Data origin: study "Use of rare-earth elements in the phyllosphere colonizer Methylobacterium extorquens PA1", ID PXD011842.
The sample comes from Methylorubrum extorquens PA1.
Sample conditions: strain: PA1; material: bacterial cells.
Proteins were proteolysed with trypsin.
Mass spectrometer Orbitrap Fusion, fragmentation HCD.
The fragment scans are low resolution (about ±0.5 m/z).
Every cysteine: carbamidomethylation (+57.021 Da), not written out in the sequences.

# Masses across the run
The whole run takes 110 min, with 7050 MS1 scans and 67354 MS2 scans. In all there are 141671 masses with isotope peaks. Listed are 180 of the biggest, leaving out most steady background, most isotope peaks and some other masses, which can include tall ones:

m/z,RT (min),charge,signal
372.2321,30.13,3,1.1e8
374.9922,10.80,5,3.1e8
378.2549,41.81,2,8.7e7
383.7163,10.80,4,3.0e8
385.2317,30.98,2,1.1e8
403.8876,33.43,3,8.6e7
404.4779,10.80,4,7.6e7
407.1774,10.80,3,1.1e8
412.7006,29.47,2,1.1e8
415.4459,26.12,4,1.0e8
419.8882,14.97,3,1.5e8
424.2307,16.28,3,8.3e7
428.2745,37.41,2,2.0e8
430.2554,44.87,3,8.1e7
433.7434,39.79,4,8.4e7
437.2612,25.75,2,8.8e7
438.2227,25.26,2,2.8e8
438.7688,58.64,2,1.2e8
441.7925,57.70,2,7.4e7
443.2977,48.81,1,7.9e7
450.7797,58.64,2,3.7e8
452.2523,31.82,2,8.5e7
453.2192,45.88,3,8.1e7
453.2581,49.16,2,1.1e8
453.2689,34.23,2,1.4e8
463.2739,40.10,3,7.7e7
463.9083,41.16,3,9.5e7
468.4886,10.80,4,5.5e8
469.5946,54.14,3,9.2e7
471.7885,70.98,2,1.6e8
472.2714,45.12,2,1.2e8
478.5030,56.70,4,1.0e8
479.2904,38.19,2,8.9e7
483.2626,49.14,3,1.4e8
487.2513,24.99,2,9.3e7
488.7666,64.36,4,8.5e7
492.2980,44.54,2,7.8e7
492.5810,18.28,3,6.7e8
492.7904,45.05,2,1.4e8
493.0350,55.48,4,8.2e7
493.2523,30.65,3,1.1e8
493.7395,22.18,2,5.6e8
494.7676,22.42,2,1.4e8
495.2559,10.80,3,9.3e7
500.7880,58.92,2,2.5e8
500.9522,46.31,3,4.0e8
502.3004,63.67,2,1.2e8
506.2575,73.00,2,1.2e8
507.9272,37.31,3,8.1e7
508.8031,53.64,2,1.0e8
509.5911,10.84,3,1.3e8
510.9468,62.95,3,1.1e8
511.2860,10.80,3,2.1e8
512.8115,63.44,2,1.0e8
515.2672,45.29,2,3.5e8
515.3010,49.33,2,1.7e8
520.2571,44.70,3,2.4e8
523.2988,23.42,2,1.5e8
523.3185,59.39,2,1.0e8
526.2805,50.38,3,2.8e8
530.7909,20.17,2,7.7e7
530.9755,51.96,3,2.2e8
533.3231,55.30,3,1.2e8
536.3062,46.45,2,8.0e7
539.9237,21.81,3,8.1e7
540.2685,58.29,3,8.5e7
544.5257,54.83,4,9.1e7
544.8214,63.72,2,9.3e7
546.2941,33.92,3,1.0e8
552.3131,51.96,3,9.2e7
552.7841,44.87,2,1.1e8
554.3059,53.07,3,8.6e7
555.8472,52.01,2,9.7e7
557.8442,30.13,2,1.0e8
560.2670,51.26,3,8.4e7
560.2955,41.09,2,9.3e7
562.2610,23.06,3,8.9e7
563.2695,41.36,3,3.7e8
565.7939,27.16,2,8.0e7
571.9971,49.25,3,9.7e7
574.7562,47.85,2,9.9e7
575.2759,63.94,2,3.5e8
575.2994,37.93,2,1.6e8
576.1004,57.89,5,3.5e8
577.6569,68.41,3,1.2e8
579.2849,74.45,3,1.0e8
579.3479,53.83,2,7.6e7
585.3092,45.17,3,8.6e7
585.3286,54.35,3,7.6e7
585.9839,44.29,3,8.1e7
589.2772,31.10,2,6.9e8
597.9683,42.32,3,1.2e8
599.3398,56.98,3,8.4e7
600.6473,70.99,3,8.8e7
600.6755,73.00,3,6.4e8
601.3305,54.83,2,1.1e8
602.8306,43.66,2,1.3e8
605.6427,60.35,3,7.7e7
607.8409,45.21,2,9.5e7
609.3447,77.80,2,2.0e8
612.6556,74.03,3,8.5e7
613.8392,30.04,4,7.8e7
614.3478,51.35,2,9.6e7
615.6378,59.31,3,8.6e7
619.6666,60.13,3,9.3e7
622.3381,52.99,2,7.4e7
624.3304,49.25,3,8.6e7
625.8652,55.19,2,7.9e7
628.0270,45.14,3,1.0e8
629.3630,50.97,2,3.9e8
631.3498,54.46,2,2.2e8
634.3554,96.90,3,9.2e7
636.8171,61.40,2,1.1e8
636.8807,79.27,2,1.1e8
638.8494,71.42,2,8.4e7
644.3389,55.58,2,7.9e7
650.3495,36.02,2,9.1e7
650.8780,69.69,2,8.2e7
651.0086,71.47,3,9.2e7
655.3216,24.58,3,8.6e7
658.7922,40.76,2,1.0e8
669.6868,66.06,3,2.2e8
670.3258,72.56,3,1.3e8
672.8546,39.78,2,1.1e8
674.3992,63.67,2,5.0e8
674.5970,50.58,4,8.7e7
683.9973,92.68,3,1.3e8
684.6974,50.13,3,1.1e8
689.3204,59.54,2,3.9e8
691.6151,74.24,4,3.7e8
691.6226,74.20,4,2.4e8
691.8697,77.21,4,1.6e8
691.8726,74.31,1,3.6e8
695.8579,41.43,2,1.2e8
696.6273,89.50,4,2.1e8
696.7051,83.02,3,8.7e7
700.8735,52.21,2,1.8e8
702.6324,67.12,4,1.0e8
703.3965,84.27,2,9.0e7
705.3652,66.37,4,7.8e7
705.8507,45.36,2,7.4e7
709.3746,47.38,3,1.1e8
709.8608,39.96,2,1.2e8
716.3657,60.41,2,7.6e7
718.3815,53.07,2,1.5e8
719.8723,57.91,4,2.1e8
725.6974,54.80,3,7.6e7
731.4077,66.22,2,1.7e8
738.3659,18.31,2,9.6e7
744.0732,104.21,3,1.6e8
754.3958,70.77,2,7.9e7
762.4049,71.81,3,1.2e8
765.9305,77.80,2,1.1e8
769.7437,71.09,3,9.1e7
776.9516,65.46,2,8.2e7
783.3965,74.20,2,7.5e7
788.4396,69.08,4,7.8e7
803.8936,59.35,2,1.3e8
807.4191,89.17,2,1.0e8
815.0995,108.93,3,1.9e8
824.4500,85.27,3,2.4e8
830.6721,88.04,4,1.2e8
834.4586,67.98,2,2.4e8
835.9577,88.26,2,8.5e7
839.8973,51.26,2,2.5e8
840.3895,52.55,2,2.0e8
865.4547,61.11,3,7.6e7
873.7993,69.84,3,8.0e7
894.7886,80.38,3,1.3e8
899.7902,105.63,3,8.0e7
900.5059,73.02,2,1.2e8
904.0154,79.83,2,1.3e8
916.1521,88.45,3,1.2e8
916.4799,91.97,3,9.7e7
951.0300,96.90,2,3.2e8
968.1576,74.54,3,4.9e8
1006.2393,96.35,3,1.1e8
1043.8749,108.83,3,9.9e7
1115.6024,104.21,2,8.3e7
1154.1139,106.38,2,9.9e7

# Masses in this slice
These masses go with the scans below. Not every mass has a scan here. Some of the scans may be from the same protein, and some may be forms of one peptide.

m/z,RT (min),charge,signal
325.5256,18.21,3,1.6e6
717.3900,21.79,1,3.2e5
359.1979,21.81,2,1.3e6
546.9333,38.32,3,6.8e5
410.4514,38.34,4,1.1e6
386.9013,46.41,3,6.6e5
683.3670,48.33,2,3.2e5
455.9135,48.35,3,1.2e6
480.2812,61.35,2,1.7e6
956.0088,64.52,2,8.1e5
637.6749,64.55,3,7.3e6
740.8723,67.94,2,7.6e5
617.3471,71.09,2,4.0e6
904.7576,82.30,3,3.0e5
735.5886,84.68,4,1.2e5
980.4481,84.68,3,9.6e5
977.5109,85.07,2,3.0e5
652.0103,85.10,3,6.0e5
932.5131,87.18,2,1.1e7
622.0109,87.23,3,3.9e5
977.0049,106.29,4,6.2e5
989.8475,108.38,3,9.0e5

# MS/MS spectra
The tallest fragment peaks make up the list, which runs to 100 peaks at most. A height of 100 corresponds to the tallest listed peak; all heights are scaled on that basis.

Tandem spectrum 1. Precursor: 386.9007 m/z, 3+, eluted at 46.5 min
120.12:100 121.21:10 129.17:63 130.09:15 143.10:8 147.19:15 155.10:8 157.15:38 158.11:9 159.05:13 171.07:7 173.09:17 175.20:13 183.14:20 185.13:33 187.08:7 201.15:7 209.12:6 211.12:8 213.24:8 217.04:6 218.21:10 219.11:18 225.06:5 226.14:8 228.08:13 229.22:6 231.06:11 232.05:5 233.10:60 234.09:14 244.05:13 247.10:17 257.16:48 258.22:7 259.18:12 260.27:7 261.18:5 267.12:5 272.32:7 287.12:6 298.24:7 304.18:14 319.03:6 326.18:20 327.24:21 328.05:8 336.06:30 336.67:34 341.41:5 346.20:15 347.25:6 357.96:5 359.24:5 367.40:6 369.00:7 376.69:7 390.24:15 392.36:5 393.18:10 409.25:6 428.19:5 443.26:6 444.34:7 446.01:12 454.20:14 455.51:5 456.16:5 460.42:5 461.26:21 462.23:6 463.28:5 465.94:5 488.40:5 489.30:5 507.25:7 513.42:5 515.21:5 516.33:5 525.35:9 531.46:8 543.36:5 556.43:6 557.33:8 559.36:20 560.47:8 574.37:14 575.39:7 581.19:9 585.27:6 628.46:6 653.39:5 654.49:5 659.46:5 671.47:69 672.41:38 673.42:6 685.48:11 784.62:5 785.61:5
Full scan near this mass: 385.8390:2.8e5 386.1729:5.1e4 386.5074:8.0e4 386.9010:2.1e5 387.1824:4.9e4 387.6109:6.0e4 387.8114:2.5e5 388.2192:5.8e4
Annotated peaks: 120.12: immonium F; 129.17: b2+ or y1-H2O+; 147.19: y1+; 218.21: y2+; 228.08: b3+; 336.67: y6++; 346.20: y3+; 443.26: y4-H2O+; 461.26: y4+; 462.23: y4+ isotope; 488.40: b5+; 557.33: y5-NH3+ or a6+; 574.37: y5+; 575.39: y5+ isotope; 585.27: b6+; 671.47: y6+; 672.41: y6+ isotope; 784.62: y7+
Sequence: AGVFLPLDKAK (99%)
Source protein: Putrescine-binding periplasmic protein (KEC54_22605, A0AAX3WF48, Methylorubrum extorquens)

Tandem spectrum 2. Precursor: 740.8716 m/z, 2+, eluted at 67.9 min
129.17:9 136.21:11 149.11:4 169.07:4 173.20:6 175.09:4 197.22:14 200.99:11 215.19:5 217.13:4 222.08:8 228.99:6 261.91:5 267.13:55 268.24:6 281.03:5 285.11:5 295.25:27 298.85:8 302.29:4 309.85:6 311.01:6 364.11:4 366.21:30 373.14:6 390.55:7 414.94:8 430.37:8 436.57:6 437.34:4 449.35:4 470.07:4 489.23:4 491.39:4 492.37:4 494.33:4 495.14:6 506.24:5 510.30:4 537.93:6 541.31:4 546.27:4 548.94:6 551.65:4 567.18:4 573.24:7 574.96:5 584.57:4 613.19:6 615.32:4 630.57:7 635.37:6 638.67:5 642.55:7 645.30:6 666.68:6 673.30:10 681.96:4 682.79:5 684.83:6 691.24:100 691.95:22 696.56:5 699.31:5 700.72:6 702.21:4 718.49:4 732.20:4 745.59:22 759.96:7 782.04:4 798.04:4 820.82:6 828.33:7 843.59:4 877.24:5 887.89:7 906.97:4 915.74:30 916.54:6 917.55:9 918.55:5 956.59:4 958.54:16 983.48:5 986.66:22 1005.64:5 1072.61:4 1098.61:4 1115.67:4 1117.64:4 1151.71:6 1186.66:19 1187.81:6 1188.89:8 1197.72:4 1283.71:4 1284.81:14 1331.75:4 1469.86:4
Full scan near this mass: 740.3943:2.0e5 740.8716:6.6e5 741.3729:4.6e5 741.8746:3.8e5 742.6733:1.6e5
Annotated peaks: 129.17: y1-H2O+; 136.21: immonium Y; 267.13: a2+; 295.25: b2+; 366.21: b3+; 430.37: y4+; 630.57: y6+; 718.49: b7-H2O+; 745.59: y7+; 915.74: y9+; 986.66: y10+; 1115.67: y11+; 1186.66: y12+; 1187.81: y12+ isotope; 1331.75: y13-H2O+
Sequence: MYAEAGLDAEGILK (99%)
Source protein: 1-deoxy-D-xylulose-5-phosphate synthase (dxs, A0AAX3WFW9, Methylorubrum extorquens)

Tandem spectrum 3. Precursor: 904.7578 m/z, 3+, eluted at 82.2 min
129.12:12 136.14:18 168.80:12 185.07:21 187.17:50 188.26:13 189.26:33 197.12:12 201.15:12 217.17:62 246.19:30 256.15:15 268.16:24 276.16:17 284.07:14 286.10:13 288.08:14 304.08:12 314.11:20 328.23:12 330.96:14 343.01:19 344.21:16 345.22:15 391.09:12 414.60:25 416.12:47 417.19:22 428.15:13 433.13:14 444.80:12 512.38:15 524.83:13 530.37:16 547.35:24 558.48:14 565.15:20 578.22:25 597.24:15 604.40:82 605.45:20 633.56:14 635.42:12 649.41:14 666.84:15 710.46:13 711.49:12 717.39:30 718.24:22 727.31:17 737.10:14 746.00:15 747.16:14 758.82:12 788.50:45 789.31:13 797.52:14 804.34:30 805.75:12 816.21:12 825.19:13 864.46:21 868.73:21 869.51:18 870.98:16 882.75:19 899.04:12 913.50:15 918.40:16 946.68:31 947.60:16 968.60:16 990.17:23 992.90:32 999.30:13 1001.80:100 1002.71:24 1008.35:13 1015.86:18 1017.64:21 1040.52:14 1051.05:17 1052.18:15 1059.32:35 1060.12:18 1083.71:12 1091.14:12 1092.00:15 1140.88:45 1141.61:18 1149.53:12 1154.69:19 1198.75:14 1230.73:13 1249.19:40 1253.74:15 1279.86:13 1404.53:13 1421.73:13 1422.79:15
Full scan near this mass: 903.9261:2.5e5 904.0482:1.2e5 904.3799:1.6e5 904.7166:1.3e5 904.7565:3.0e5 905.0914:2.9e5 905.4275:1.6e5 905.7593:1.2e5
Annotated peaks: 136.14: immonium Y; 189.26: a2+; 217.17: b2+; 246.19: y2+; 276.16: a3+; 286.10: b3-H2O+; 304.08: b3+; 328.23: y3-NH3+; 416.12: y4+; 433.13: b4+; 530.37: y11++ or y5-NH3+; 547.35: y5+; 604.40: y6+; 605.45: y6+ isotope; 717.39: y7+; 788.50: y8+; 789.31: y8+ isotope; 899.04: parent-H2O+++; 946.68: y10+; 947.60: y10+ isotope; 1001.80: y21++; 1059.32: y22++; 1140.88: y23++; 1154.69: b11+; 1421.73: y15+
Sequence: SESEYDPFGAAHSSTSISAALGMAVAR (99%)
Source protein: 1-deoxy-D-xylulose-5-phosphate synthase (dxs, A0AAX3WFW9, Methylorubrum extorquens)

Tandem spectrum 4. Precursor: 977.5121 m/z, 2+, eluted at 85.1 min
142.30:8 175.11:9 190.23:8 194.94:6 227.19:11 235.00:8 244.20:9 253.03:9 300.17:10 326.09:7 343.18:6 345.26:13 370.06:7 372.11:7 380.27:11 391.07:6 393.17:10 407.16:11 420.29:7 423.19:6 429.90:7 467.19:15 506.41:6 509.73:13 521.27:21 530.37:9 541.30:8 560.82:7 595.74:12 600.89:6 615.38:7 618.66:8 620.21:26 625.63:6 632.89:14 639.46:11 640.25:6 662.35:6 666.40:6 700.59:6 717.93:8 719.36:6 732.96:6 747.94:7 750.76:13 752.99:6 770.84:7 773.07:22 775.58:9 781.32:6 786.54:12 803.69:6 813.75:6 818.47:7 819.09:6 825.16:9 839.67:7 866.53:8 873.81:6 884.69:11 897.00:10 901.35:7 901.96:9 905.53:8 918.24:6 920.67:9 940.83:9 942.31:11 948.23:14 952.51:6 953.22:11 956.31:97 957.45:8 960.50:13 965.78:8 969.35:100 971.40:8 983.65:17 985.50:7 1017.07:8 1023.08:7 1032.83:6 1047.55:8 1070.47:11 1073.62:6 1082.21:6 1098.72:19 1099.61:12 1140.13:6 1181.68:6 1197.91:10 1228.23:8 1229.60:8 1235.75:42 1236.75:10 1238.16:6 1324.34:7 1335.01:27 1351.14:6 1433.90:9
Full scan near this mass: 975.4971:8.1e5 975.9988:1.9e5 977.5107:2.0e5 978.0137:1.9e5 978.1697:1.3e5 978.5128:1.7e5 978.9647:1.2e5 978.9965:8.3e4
Annotated peaks: 175.11: y1+; 345.26: y3+; 393.17: b3+; 521.27: b4+; 620.21: b5+; 700.59: y6+; 719.36: b6+; 866.53: y8-H2O+; 884.69: y8+; 920.67: y16++; 971.40: b8+; 983.65: y9+; 1070.47: b9+; 1098.72: y10+; 1099.61: y10+ isotope; 1235.75: y11+; 1236.75: y11+ isotope; 1433.90: y13+
Sequence: (carb)-AYDQVVHDVALQNLAVR (85%)
Source protein: a variant or close relative of 1-deoxy-D-xylulose-5-phosphate synthase (dxs, A0AAX3WFW9, Methylorubrum extorquens)

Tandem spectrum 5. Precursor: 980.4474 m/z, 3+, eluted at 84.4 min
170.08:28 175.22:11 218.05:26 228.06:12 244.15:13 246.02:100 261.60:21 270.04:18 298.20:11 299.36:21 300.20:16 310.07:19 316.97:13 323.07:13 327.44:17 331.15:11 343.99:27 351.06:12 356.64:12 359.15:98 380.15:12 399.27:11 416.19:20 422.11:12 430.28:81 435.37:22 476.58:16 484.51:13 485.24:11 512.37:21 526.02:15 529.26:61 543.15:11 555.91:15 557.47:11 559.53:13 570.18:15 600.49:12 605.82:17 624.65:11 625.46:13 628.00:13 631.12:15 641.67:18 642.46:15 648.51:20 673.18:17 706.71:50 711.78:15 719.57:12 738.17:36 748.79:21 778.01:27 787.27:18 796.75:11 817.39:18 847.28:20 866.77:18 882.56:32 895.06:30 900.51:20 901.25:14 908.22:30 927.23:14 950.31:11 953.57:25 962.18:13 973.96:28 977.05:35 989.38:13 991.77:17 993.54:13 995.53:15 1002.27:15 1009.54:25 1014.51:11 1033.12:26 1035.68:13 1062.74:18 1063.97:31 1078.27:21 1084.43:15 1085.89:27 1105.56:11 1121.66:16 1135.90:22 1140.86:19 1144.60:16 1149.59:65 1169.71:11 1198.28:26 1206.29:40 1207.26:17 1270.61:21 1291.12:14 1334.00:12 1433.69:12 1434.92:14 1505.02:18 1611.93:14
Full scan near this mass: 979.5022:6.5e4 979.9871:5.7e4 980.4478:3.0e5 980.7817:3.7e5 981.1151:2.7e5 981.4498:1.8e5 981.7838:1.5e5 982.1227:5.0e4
Annotated peaks: 175.22: y1+; 218.05: a2+; 228.06: b2-H2O+; 244.15: y2-H2O+; 246.02: b2+; 331.15: a3+; 359.15: b3+; 399.27: y3+; 430.28: b4+; 512.37: y4+; 529.26: b5+; 882.56: y17++; 991.77: y19++ or b20-H2O++; 1149.59: y23++; 1206.29: y24++; 1270.61: y12+; 1291.12: y26++; 1433.69: y13+
Sequence: NMIAVIGDGSMSAGMAYEAMNNAGALHSR (99%)
Source protein: 1-deoxy-D-xylulose-5-phosphate synthase (dxs, A0AAX3WFW9, Methylorubrum extorquens)

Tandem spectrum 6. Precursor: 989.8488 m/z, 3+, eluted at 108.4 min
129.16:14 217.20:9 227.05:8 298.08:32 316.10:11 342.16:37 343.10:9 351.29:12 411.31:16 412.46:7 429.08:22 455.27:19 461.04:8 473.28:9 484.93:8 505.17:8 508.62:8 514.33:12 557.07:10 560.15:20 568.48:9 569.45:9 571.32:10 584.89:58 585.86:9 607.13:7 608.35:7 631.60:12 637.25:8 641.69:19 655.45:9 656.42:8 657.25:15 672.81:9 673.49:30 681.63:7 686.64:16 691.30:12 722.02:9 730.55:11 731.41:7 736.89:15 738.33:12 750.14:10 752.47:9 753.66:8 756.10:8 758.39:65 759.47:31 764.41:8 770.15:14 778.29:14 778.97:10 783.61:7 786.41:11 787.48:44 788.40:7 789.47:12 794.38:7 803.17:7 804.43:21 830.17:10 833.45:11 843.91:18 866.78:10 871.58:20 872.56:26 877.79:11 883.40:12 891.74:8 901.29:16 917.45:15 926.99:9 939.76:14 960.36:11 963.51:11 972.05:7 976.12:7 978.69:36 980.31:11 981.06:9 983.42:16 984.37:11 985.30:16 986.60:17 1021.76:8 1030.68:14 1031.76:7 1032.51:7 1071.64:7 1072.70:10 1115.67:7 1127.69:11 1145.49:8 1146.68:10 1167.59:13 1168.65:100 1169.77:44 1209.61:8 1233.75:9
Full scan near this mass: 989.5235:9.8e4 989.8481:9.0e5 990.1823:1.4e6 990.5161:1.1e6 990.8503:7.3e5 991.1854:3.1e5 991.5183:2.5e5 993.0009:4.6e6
Annotated peaks: 129.16: y1-H2O+; 351.29: y3+; 514.33: y4+; 584.89: y10++; 655.45: b6-H2O+; 673.49: b6+; 758.39: y6+; 759.47: y6+ isotope; 786.41: b7-H2O+; 787.48: b14++; 804.43: b7+; 843.91: b15++; 871.58: y7+; 891.74: b16-H2O++; 917.45: b8+; 1030.68: b9+; 1031.76: b9+ isotope; 1071.64: y9+; 1127.69: b10-H2O+; 1168.65: y10+; 1169.77: y10+ isotope
Sequence: LKDCGVMLLDSPEDLIPSILPFYGFK (99%)
Source protein: Putrescine-binding periplasmic protein (KEC54_22605, A0AAX3WF48, Methylorubrum extorquens)

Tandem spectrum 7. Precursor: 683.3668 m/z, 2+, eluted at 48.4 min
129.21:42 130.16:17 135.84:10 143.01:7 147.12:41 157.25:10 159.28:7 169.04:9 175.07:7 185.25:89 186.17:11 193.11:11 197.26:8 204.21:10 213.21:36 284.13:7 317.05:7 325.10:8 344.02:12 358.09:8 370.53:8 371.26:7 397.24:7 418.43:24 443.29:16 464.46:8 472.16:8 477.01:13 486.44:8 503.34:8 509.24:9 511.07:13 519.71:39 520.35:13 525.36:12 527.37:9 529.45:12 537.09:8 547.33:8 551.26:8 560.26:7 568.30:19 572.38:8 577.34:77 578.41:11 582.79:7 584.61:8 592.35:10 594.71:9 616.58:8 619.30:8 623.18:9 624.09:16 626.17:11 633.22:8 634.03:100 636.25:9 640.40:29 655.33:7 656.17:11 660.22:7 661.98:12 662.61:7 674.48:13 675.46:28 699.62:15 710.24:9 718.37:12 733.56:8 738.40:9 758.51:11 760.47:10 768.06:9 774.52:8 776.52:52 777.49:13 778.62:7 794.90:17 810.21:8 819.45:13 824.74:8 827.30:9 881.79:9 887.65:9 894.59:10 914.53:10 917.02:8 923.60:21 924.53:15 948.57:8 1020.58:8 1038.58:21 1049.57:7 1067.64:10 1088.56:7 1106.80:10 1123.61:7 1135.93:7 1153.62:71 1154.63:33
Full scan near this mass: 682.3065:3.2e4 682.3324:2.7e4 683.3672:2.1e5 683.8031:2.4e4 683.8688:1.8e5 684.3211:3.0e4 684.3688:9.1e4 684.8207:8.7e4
Annotated peaks: 129.21: y1-H2O+; 147.12: y1+; 185.25: a2+; 213.21: b2+; 418.43: y4+; 443.29: b4+; 519.71: y9++; 547.33: y5+; 572.38: b5-H2O+; 577.34: y10++; 634.03: y11++; 674.48: parent-H2O++; 675.46: y6+; 758.51: y7-H2O+; 776.52: y7+; 777.49: y7+ isotope; 819.45: b7+; 923.60: y8+; 924.53: y8+ isotope; 948.57: b8+; 1020.58: y9-H2O+; 1038.58: y9+; 1049.57: b9+; 1088.56: b10-H2O+; 1153.62: y10+; 1154.63: y10+ isotope
Sequence: VLDDFTKETGIK (98%)
Source protein: Putrescine-binding periplasmic protein (KEC54_22605, A0AAX3WF48, Methylorubrum extorquens)

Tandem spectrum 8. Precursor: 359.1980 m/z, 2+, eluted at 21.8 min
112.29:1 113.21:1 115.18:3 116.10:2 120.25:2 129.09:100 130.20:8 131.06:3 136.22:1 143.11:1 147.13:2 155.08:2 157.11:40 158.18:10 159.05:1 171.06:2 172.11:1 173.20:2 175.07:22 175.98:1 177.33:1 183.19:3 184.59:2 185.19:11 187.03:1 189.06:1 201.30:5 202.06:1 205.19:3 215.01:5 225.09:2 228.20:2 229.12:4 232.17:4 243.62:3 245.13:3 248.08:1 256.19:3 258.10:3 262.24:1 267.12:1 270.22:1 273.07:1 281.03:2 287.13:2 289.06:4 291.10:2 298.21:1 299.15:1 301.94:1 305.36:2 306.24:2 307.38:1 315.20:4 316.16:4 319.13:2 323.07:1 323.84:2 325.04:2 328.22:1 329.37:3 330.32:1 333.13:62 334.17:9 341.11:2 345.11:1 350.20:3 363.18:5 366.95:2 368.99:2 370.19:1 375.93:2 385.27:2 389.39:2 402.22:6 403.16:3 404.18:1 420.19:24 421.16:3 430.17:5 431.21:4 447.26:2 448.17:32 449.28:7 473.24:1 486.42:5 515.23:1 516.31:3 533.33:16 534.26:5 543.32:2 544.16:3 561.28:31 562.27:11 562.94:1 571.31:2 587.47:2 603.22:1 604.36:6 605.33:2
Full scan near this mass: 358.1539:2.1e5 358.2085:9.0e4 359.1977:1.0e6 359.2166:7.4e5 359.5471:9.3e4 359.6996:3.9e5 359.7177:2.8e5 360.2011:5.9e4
Annotated peaks: 129.09: a2+; 157.11: b2+; 175.07: y1+; 232.17: y2+; 315.20: y3-H2O+; 316.16: y3-NH3+; 333.13: y3+; 430.17: y4-H2O+; 448.17: y4+; 449.28: y4+ isotope; 561.28: y5+; 562.27: y5+ isotope
Sequence: GVLDTGR (90%)
Source protein: 1-deoxy-D-xylulose-5-phosphate synthase (dxs, A0AAX3WFW9, Methylorubrum extorquens)

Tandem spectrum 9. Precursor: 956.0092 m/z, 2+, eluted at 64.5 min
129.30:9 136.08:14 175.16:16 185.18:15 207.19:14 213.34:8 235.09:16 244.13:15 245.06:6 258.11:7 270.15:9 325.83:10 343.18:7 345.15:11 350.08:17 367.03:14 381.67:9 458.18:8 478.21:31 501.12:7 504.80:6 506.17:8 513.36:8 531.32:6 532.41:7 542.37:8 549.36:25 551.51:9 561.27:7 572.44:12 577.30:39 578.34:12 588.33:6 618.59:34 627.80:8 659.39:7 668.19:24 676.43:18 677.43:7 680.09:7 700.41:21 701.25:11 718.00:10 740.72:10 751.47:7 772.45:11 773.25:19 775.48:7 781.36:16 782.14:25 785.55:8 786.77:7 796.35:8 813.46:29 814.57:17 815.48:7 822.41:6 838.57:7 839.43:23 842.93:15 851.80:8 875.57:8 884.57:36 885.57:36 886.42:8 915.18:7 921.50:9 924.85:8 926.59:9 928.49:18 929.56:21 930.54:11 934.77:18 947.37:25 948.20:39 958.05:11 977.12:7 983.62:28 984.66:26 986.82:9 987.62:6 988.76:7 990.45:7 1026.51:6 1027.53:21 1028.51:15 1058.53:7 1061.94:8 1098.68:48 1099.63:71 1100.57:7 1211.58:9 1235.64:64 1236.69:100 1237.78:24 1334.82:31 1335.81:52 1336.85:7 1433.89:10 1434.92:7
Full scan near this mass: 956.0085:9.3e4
Against scan 4, the neutral mass is about 43.01 Da lighter. The peaks in common include that scan's y1+, y3+, y6+, y8+, y9+, y10+, y11+ and y13+. Moved by the same mass: that scan's b3+ to 350.08, b4+ to 478.21, b5+ to 577.30, b6+ to 676.43, b8+ to 928.49.
Annotated peaks: 136.08: immonium Y; 175.16: y1+; 207.19: a2+; 235.09: b2+; 345.15: y3+; 350.08: b3+; 478.21: b4+; 549.36: a5+; 572.44: y5+; 577.30: b5+; 578.34: b5+ isotope; 618.59: y11++; 659.39: b6-NH3+; 668.19: y12++; 676.43: b6+; 677.43: b6+ isotope; 700.41: y6+; 701.25: y6+ isotope; 796.35: b7-NH3+; 813.46: b7+ or y7+; 884.57: y8+; 928.49: b8+; 983.62: y9+; 1027.53: b9+; 1028.51: b9+ isotope; 1098.68: y10+; 1211.58: b11+; 1235.64: y11+; 1334.82: y12+; 1433.89: y13+; 1434.92: y13+ isotope
Sequence: AYDQVVHDVALQNLAVR (99%)
Source protein: a variant or close relative of 1-deoxy-D-xylulose-5-phosphate synthase (dxs, A0AAX3WFW9, Methylorubrum extorquens)

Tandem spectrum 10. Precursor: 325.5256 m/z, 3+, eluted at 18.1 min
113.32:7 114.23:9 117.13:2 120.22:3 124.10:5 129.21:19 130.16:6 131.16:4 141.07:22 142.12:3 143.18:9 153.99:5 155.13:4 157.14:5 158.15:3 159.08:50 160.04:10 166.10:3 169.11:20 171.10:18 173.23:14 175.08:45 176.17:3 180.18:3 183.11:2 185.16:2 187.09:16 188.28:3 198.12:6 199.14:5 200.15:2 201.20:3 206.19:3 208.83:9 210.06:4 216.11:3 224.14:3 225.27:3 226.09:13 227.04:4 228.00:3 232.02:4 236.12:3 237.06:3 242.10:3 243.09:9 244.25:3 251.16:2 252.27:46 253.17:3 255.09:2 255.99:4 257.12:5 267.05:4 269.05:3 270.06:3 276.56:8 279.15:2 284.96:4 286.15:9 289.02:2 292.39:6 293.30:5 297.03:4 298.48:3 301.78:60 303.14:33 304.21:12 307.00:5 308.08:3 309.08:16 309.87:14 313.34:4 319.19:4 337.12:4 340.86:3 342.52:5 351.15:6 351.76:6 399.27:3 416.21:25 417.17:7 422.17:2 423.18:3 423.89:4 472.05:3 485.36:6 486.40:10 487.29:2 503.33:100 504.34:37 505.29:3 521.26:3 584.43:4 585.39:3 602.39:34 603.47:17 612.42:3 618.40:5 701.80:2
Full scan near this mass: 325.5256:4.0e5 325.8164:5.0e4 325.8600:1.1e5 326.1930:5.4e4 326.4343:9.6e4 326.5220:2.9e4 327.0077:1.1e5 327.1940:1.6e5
Annotated peaks: 159.08: a2+; 175.08: y1+; 187.09: b2+; 208.83: y3++; 252.27: y4++; 286.15: y2-NH3+; 301.78: y5++; 303.14: y2+; 416.21: y3+; 417.17: y3+ isotope; 503.33: y4+; 504.34: y4+ isotope; 602.39: y5+; 603.47: y5+ isotope
Sequence: EGSVVSLKR (99%)
Source protein: 1-deoxy-D-xylulose-5-phosphate synthase (dxs, A0AAX3WFW9, Methylorubrum extorquens)

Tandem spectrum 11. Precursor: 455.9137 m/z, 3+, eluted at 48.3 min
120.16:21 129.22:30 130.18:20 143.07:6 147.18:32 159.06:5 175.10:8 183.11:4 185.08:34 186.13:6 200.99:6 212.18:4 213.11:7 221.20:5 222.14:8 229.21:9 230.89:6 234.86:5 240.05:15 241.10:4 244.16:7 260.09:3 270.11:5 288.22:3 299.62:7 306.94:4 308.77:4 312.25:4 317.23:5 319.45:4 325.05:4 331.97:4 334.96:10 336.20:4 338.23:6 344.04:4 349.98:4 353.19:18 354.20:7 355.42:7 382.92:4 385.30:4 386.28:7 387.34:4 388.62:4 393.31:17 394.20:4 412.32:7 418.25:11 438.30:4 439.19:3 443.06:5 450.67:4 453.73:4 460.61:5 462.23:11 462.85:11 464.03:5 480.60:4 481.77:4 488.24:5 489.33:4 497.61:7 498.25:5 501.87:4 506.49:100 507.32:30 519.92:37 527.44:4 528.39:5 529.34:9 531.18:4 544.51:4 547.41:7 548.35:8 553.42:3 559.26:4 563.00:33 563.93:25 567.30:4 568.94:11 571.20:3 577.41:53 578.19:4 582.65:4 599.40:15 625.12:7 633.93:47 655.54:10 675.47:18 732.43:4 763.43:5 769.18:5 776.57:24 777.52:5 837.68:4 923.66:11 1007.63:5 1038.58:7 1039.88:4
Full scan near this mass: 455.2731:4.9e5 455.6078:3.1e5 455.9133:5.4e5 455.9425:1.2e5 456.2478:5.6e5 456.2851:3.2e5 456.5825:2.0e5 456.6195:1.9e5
The same neutral mass as scan 7, at another charge and at about the same time. The peaks in common include scan 7's y5+, y6+, y7+, y8+, y9+, y9++, y10++ and y11++.
Annotated peaks: 120.16: immonium F; 129.22: y1-H2O+; 147.18: y1+; 185.08: a2+; 317.23: y3+; 418.25: y4+; 462.23: y8++; 519.92: y9++; 529.34: y5-H2O+; 547.41: y5+; 577.41: y10++; 633.93: y11++; 675.47: y6+; 776.57: y7+; 777.52: y7+ isotope; 923.66: y8+; 1038.58: y9+
Sequence: VLDDFTKETGIK (99%)
Source protein: Putrescine-binding periplasmic protein (KEC54_22605, A0AAX3WF48, Methylorubrum extorquens)

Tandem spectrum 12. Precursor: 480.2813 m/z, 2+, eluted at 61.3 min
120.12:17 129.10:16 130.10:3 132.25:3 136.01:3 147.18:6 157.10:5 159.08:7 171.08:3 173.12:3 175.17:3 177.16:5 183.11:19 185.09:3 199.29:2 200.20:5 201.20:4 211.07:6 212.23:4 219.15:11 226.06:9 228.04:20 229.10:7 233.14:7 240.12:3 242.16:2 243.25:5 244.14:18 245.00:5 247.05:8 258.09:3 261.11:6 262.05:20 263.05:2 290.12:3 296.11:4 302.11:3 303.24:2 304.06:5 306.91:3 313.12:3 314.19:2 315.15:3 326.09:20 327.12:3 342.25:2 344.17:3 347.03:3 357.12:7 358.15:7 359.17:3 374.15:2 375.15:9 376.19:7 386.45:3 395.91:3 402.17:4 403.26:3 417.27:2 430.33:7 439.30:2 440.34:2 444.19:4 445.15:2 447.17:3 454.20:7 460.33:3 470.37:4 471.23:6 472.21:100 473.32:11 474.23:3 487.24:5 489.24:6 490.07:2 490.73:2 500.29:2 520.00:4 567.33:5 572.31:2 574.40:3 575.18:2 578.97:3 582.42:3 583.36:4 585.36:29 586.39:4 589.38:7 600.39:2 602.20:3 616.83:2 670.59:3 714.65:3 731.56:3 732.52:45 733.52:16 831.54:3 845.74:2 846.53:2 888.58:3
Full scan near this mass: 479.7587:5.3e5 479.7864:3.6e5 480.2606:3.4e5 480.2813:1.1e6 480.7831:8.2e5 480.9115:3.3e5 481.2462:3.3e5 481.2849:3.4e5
Against scan 1, the neutral mass is about 199.13 Da lighter. Recurring here: scan 1's b3+. Shifted by that mass: that scan's y4+ to 262.05 (y2+ here), y6+ to 472.21 (y4+ here), y7+ to 585.36 (y5+ here).
Annotated peaks: 120.12: immonium F; 129.10: b2+ or y1-H2O+; 228.04: b3+; 244.14: y2-H2O+; 262.05: y2+; 375.15: y3+ or b4+; 454.20: y4-H2O+; 472.21: y4+; 473.32: y4+ isotope; 585.36: y5+; 586.39: y5+ isotope; 732.52: y6+; 733.52: y6+ isotope; 831.54: y7+
Sequence: AGVFLPLDK (99%)
Source protein: Putrescine-binding periplasmic protein (KEC54_22605, A0AAX3WF48, Methylorubrum extorquens)

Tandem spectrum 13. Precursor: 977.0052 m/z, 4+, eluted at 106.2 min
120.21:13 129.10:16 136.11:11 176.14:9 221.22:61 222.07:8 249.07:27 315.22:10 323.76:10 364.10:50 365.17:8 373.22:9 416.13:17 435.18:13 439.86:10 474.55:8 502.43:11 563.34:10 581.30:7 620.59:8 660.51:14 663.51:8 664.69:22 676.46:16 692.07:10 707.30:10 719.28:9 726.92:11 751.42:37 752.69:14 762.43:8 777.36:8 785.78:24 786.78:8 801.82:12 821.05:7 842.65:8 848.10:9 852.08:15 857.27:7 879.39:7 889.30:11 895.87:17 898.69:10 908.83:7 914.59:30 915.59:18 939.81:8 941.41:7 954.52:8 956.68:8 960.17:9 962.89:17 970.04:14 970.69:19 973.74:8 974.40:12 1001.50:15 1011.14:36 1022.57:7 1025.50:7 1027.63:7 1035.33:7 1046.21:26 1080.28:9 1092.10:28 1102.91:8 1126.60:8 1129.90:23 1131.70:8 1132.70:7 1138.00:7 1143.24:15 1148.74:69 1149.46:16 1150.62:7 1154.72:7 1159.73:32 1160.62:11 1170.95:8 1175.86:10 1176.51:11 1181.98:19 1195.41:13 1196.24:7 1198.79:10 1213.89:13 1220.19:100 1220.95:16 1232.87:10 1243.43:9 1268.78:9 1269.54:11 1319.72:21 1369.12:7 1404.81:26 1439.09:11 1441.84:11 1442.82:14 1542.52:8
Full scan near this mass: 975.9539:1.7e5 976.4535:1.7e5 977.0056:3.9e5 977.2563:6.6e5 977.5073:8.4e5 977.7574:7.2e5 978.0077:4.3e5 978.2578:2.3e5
Annotated peaks: 120.21: immonium F; 136.11: immonium Y; 221.22: a2+; 249.07: b2+; 364.10: b3+; 365.17: b3+ isotope; 416.13: y3+; 563.34: y4+; 751.42: y6+; 914.59: y7+; 915.59: y7+ isotope; 960.17: y16++ or b28+++; 1027.63: y8+; 1046.21: y18++; 1102.91: y19++; 1148.74: y32+++; 1159.73: y21++; 1195.41: y22++; 1232.87: b24++; 1369.12: y25++; 1441.84: y12+
Sequence: TFDVGIAEQHAVTFAGGLATEGYKPFVAIYSTFLQR (98%)
Source protein: 1-deoxy-D-xylulose-5-phosphate synthase (dxs, A0AAX3WFW9, Methylorubrum extorquens)

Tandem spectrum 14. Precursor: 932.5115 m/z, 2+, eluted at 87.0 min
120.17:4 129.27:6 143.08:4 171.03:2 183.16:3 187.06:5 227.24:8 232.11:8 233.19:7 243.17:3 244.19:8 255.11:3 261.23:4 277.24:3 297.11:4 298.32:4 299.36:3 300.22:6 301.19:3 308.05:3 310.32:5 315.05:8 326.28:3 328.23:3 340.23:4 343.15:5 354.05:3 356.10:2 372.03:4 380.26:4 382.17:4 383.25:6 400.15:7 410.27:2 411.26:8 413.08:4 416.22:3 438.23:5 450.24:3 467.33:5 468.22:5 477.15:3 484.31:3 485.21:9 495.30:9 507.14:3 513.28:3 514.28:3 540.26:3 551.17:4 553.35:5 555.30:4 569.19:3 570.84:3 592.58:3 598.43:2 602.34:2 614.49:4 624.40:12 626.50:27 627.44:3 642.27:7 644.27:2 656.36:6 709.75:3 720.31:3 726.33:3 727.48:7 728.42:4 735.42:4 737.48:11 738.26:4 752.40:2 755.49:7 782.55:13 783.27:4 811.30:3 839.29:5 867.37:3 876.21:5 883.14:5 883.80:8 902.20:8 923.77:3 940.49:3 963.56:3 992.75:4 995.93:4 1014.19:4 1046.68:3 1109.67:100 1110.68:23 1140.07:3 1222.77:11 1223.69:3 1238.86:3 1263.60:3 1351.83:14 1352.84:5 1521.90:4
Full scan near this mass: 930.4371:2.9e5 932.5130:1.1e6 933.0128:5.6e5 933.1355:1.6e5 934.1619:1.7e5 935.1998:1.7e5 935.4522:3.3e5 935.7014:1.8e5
Annotated peaks: 187.06: b2+; 232.11: y2+; 244.19: b3+; 328.23: y3-NH3+; 343.15: b4+; 382.17: b5-H2O+; 400.15: b5+; 416.22: y4+; 485.21: a6+; 495.30: b6-H2O+; 513.28: b6+; 624.40: b7-H2O+; 626.50: y6+; 627.44: y6+ isotope; 642.27: b7+; 727.48: a8+; 737.48: b8-H2O+; 755.49: b8+; 782.55: y8+; 963.56: b10-H2O+; 1109.67: y11+; 1110.68: y11+ isotope; 1222.77: y12+; 1223.69: y12+ isotope; 1351.83: y13+; 1352.84: y13+ isotope; 1521.90: y15+
Sequence: GEGVGIELPETGVPLAIGR (99%)
Source protein: 1-deoxy-D-xylulose-5-phosphate synthase (dxs, A0AAX3WFW9, Methylorubrum extorquens)

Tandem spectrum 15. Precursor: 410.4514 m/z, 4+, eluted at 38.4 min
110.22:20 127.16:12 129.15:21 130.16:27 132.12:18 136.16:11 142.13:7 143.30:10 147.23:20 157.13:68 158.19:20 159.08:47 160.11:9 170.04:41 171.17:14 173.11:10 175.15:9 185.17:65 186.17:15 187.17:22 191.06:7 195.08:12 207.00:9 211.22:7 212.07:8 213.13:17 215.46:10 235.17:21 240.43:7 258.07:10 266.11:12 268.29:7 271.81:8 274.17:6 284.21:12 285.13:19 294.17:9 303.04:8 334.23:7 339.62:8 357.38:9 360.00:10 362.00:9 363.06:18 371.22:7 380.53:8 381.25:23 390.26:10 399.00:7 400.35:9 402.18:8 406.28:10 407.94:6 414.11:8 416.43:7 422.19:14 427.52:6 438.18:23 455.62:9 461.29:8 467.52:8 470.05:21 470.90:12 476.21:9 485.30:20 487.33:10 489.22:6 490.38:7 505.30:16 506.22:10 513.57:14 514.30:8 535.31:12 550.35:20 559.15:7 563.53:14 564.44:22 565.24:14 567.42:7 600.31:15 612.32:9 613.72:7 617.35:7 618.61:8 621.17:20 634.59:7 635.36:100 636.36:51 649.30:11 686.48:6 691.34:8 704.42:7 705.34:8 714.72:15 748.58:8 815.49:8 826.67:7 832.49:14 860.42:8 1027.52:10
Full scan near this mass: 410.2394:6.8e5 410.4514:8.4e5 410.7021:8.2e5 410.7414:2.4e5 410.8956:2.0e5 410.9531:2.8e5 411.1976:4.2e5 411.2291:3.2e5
Annotated peaks: 110.22: immonium H; 129.15: y1-H2O+; 136.16: immonium Y; 147.23: y1+; 159.08: immonium W; 185.17: a2+; 195.08: b2-H2O+; 213.13: b2+; 284.21: y2+; 371.22: a3+; 381.25: y3+; 406.28: parent-H2O++++; 485.30: y7++; 514.30: b4+; 563.53: y9++; 704.42: y5+; 832.49: y6+
Sequence: IVWDVGHQCYPHK (99%)
Source protein: 1-deoxy-D-xylulose-5-phosphate synthase (dxs, A0AAX3WFW9, Methylorubrum extorquens)

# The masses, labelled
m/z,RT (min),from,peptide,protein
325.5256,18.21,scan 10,EGSVVSLKR,dxs
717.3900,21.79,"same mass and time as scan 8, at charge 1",GVLDTGR,dxs
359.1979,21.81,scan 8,GVLDTGR,dxs
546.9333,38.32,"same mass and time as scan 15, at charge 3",IVWDVGHQCYPHK,dxs
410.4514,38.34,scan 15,IVWDVGHQCYPHK,dxs
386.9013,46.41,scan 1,AGVFLPLDKAK,Putrescine-binding periplasmic protein (A0AAX3WF48)
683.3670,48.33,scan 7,VLDDFTKETGIK,Putrescine-binding periplasmic protein (A0AAX3WF48)
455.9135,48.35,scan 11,VLDDFTKETGIK,Putrescine-binding periplasmic protein (A0AAX3WF48)
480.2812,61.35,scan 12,AGVFLPLDK,Putrescine-binding periplasmic protein (A0AAX3WF48)
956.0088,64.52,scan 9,AYDQVVHDVALQNLAVR,a variant or close relative of dxs
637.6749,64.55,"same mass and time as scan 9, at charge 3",AYDQVVHDVALQNLAVR,a variant or close relative of dxs
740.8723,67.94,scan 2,MYAEAGLDAEGILK,dxs
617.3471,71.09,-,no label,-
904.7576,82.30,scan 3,SESEYDPFGAAHSSTSISAALGMAVAR,dxs
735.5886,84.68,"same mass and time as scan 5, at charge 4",NMIAVIGDGSMSAGMAYEAMNNAGALHSR,dxs
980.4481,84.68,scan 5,NMIAVIGDGSMSAGMAYEAMNNAGALHSR,dxs
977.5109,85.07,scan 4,(carb)-AYDQVVHDVALQNLAVR,a variant or close relative of dxs
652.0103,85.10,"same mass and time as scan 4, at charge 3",(carb)-AYDQVVHDVALQNLAVR,a variant or close relative of dxs
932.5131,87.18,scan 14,GEGVGIELPETGVPLAIGR,dxs
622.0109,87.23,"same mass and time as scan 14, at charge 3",GEGVGIELPETGVPLAIGR,dxs
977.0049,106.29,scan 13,TFDVGIAEQHAVTFAGGLATEGYKPFVAIYSTFLQR,dxs
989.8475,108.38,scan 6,LKDCGVMLLDSPEDLIPSILPFYGFK,Putrescine-binding periplasmic protein (A0AAX3WF48)

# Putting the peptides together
- Scans 1, 6, 7, 11 and 12: 4 peptides of Putrescine-binding periplasmic protein (KEC54_22605, A0AAX3WF48, Methylorubrum extorquens). These scans cover residues 42-53, 92-102 and 169-194 of its 366 residues.
- Scans 2, 3, 4, 5, 8, 9, 10, 13, 14 and 15: 9 peptides of 1-deoxy-D-xylulose-5-phosphate synthase (dxs, A0AAX3WFW9, Methylorubrum extorquens) or of its close relatives.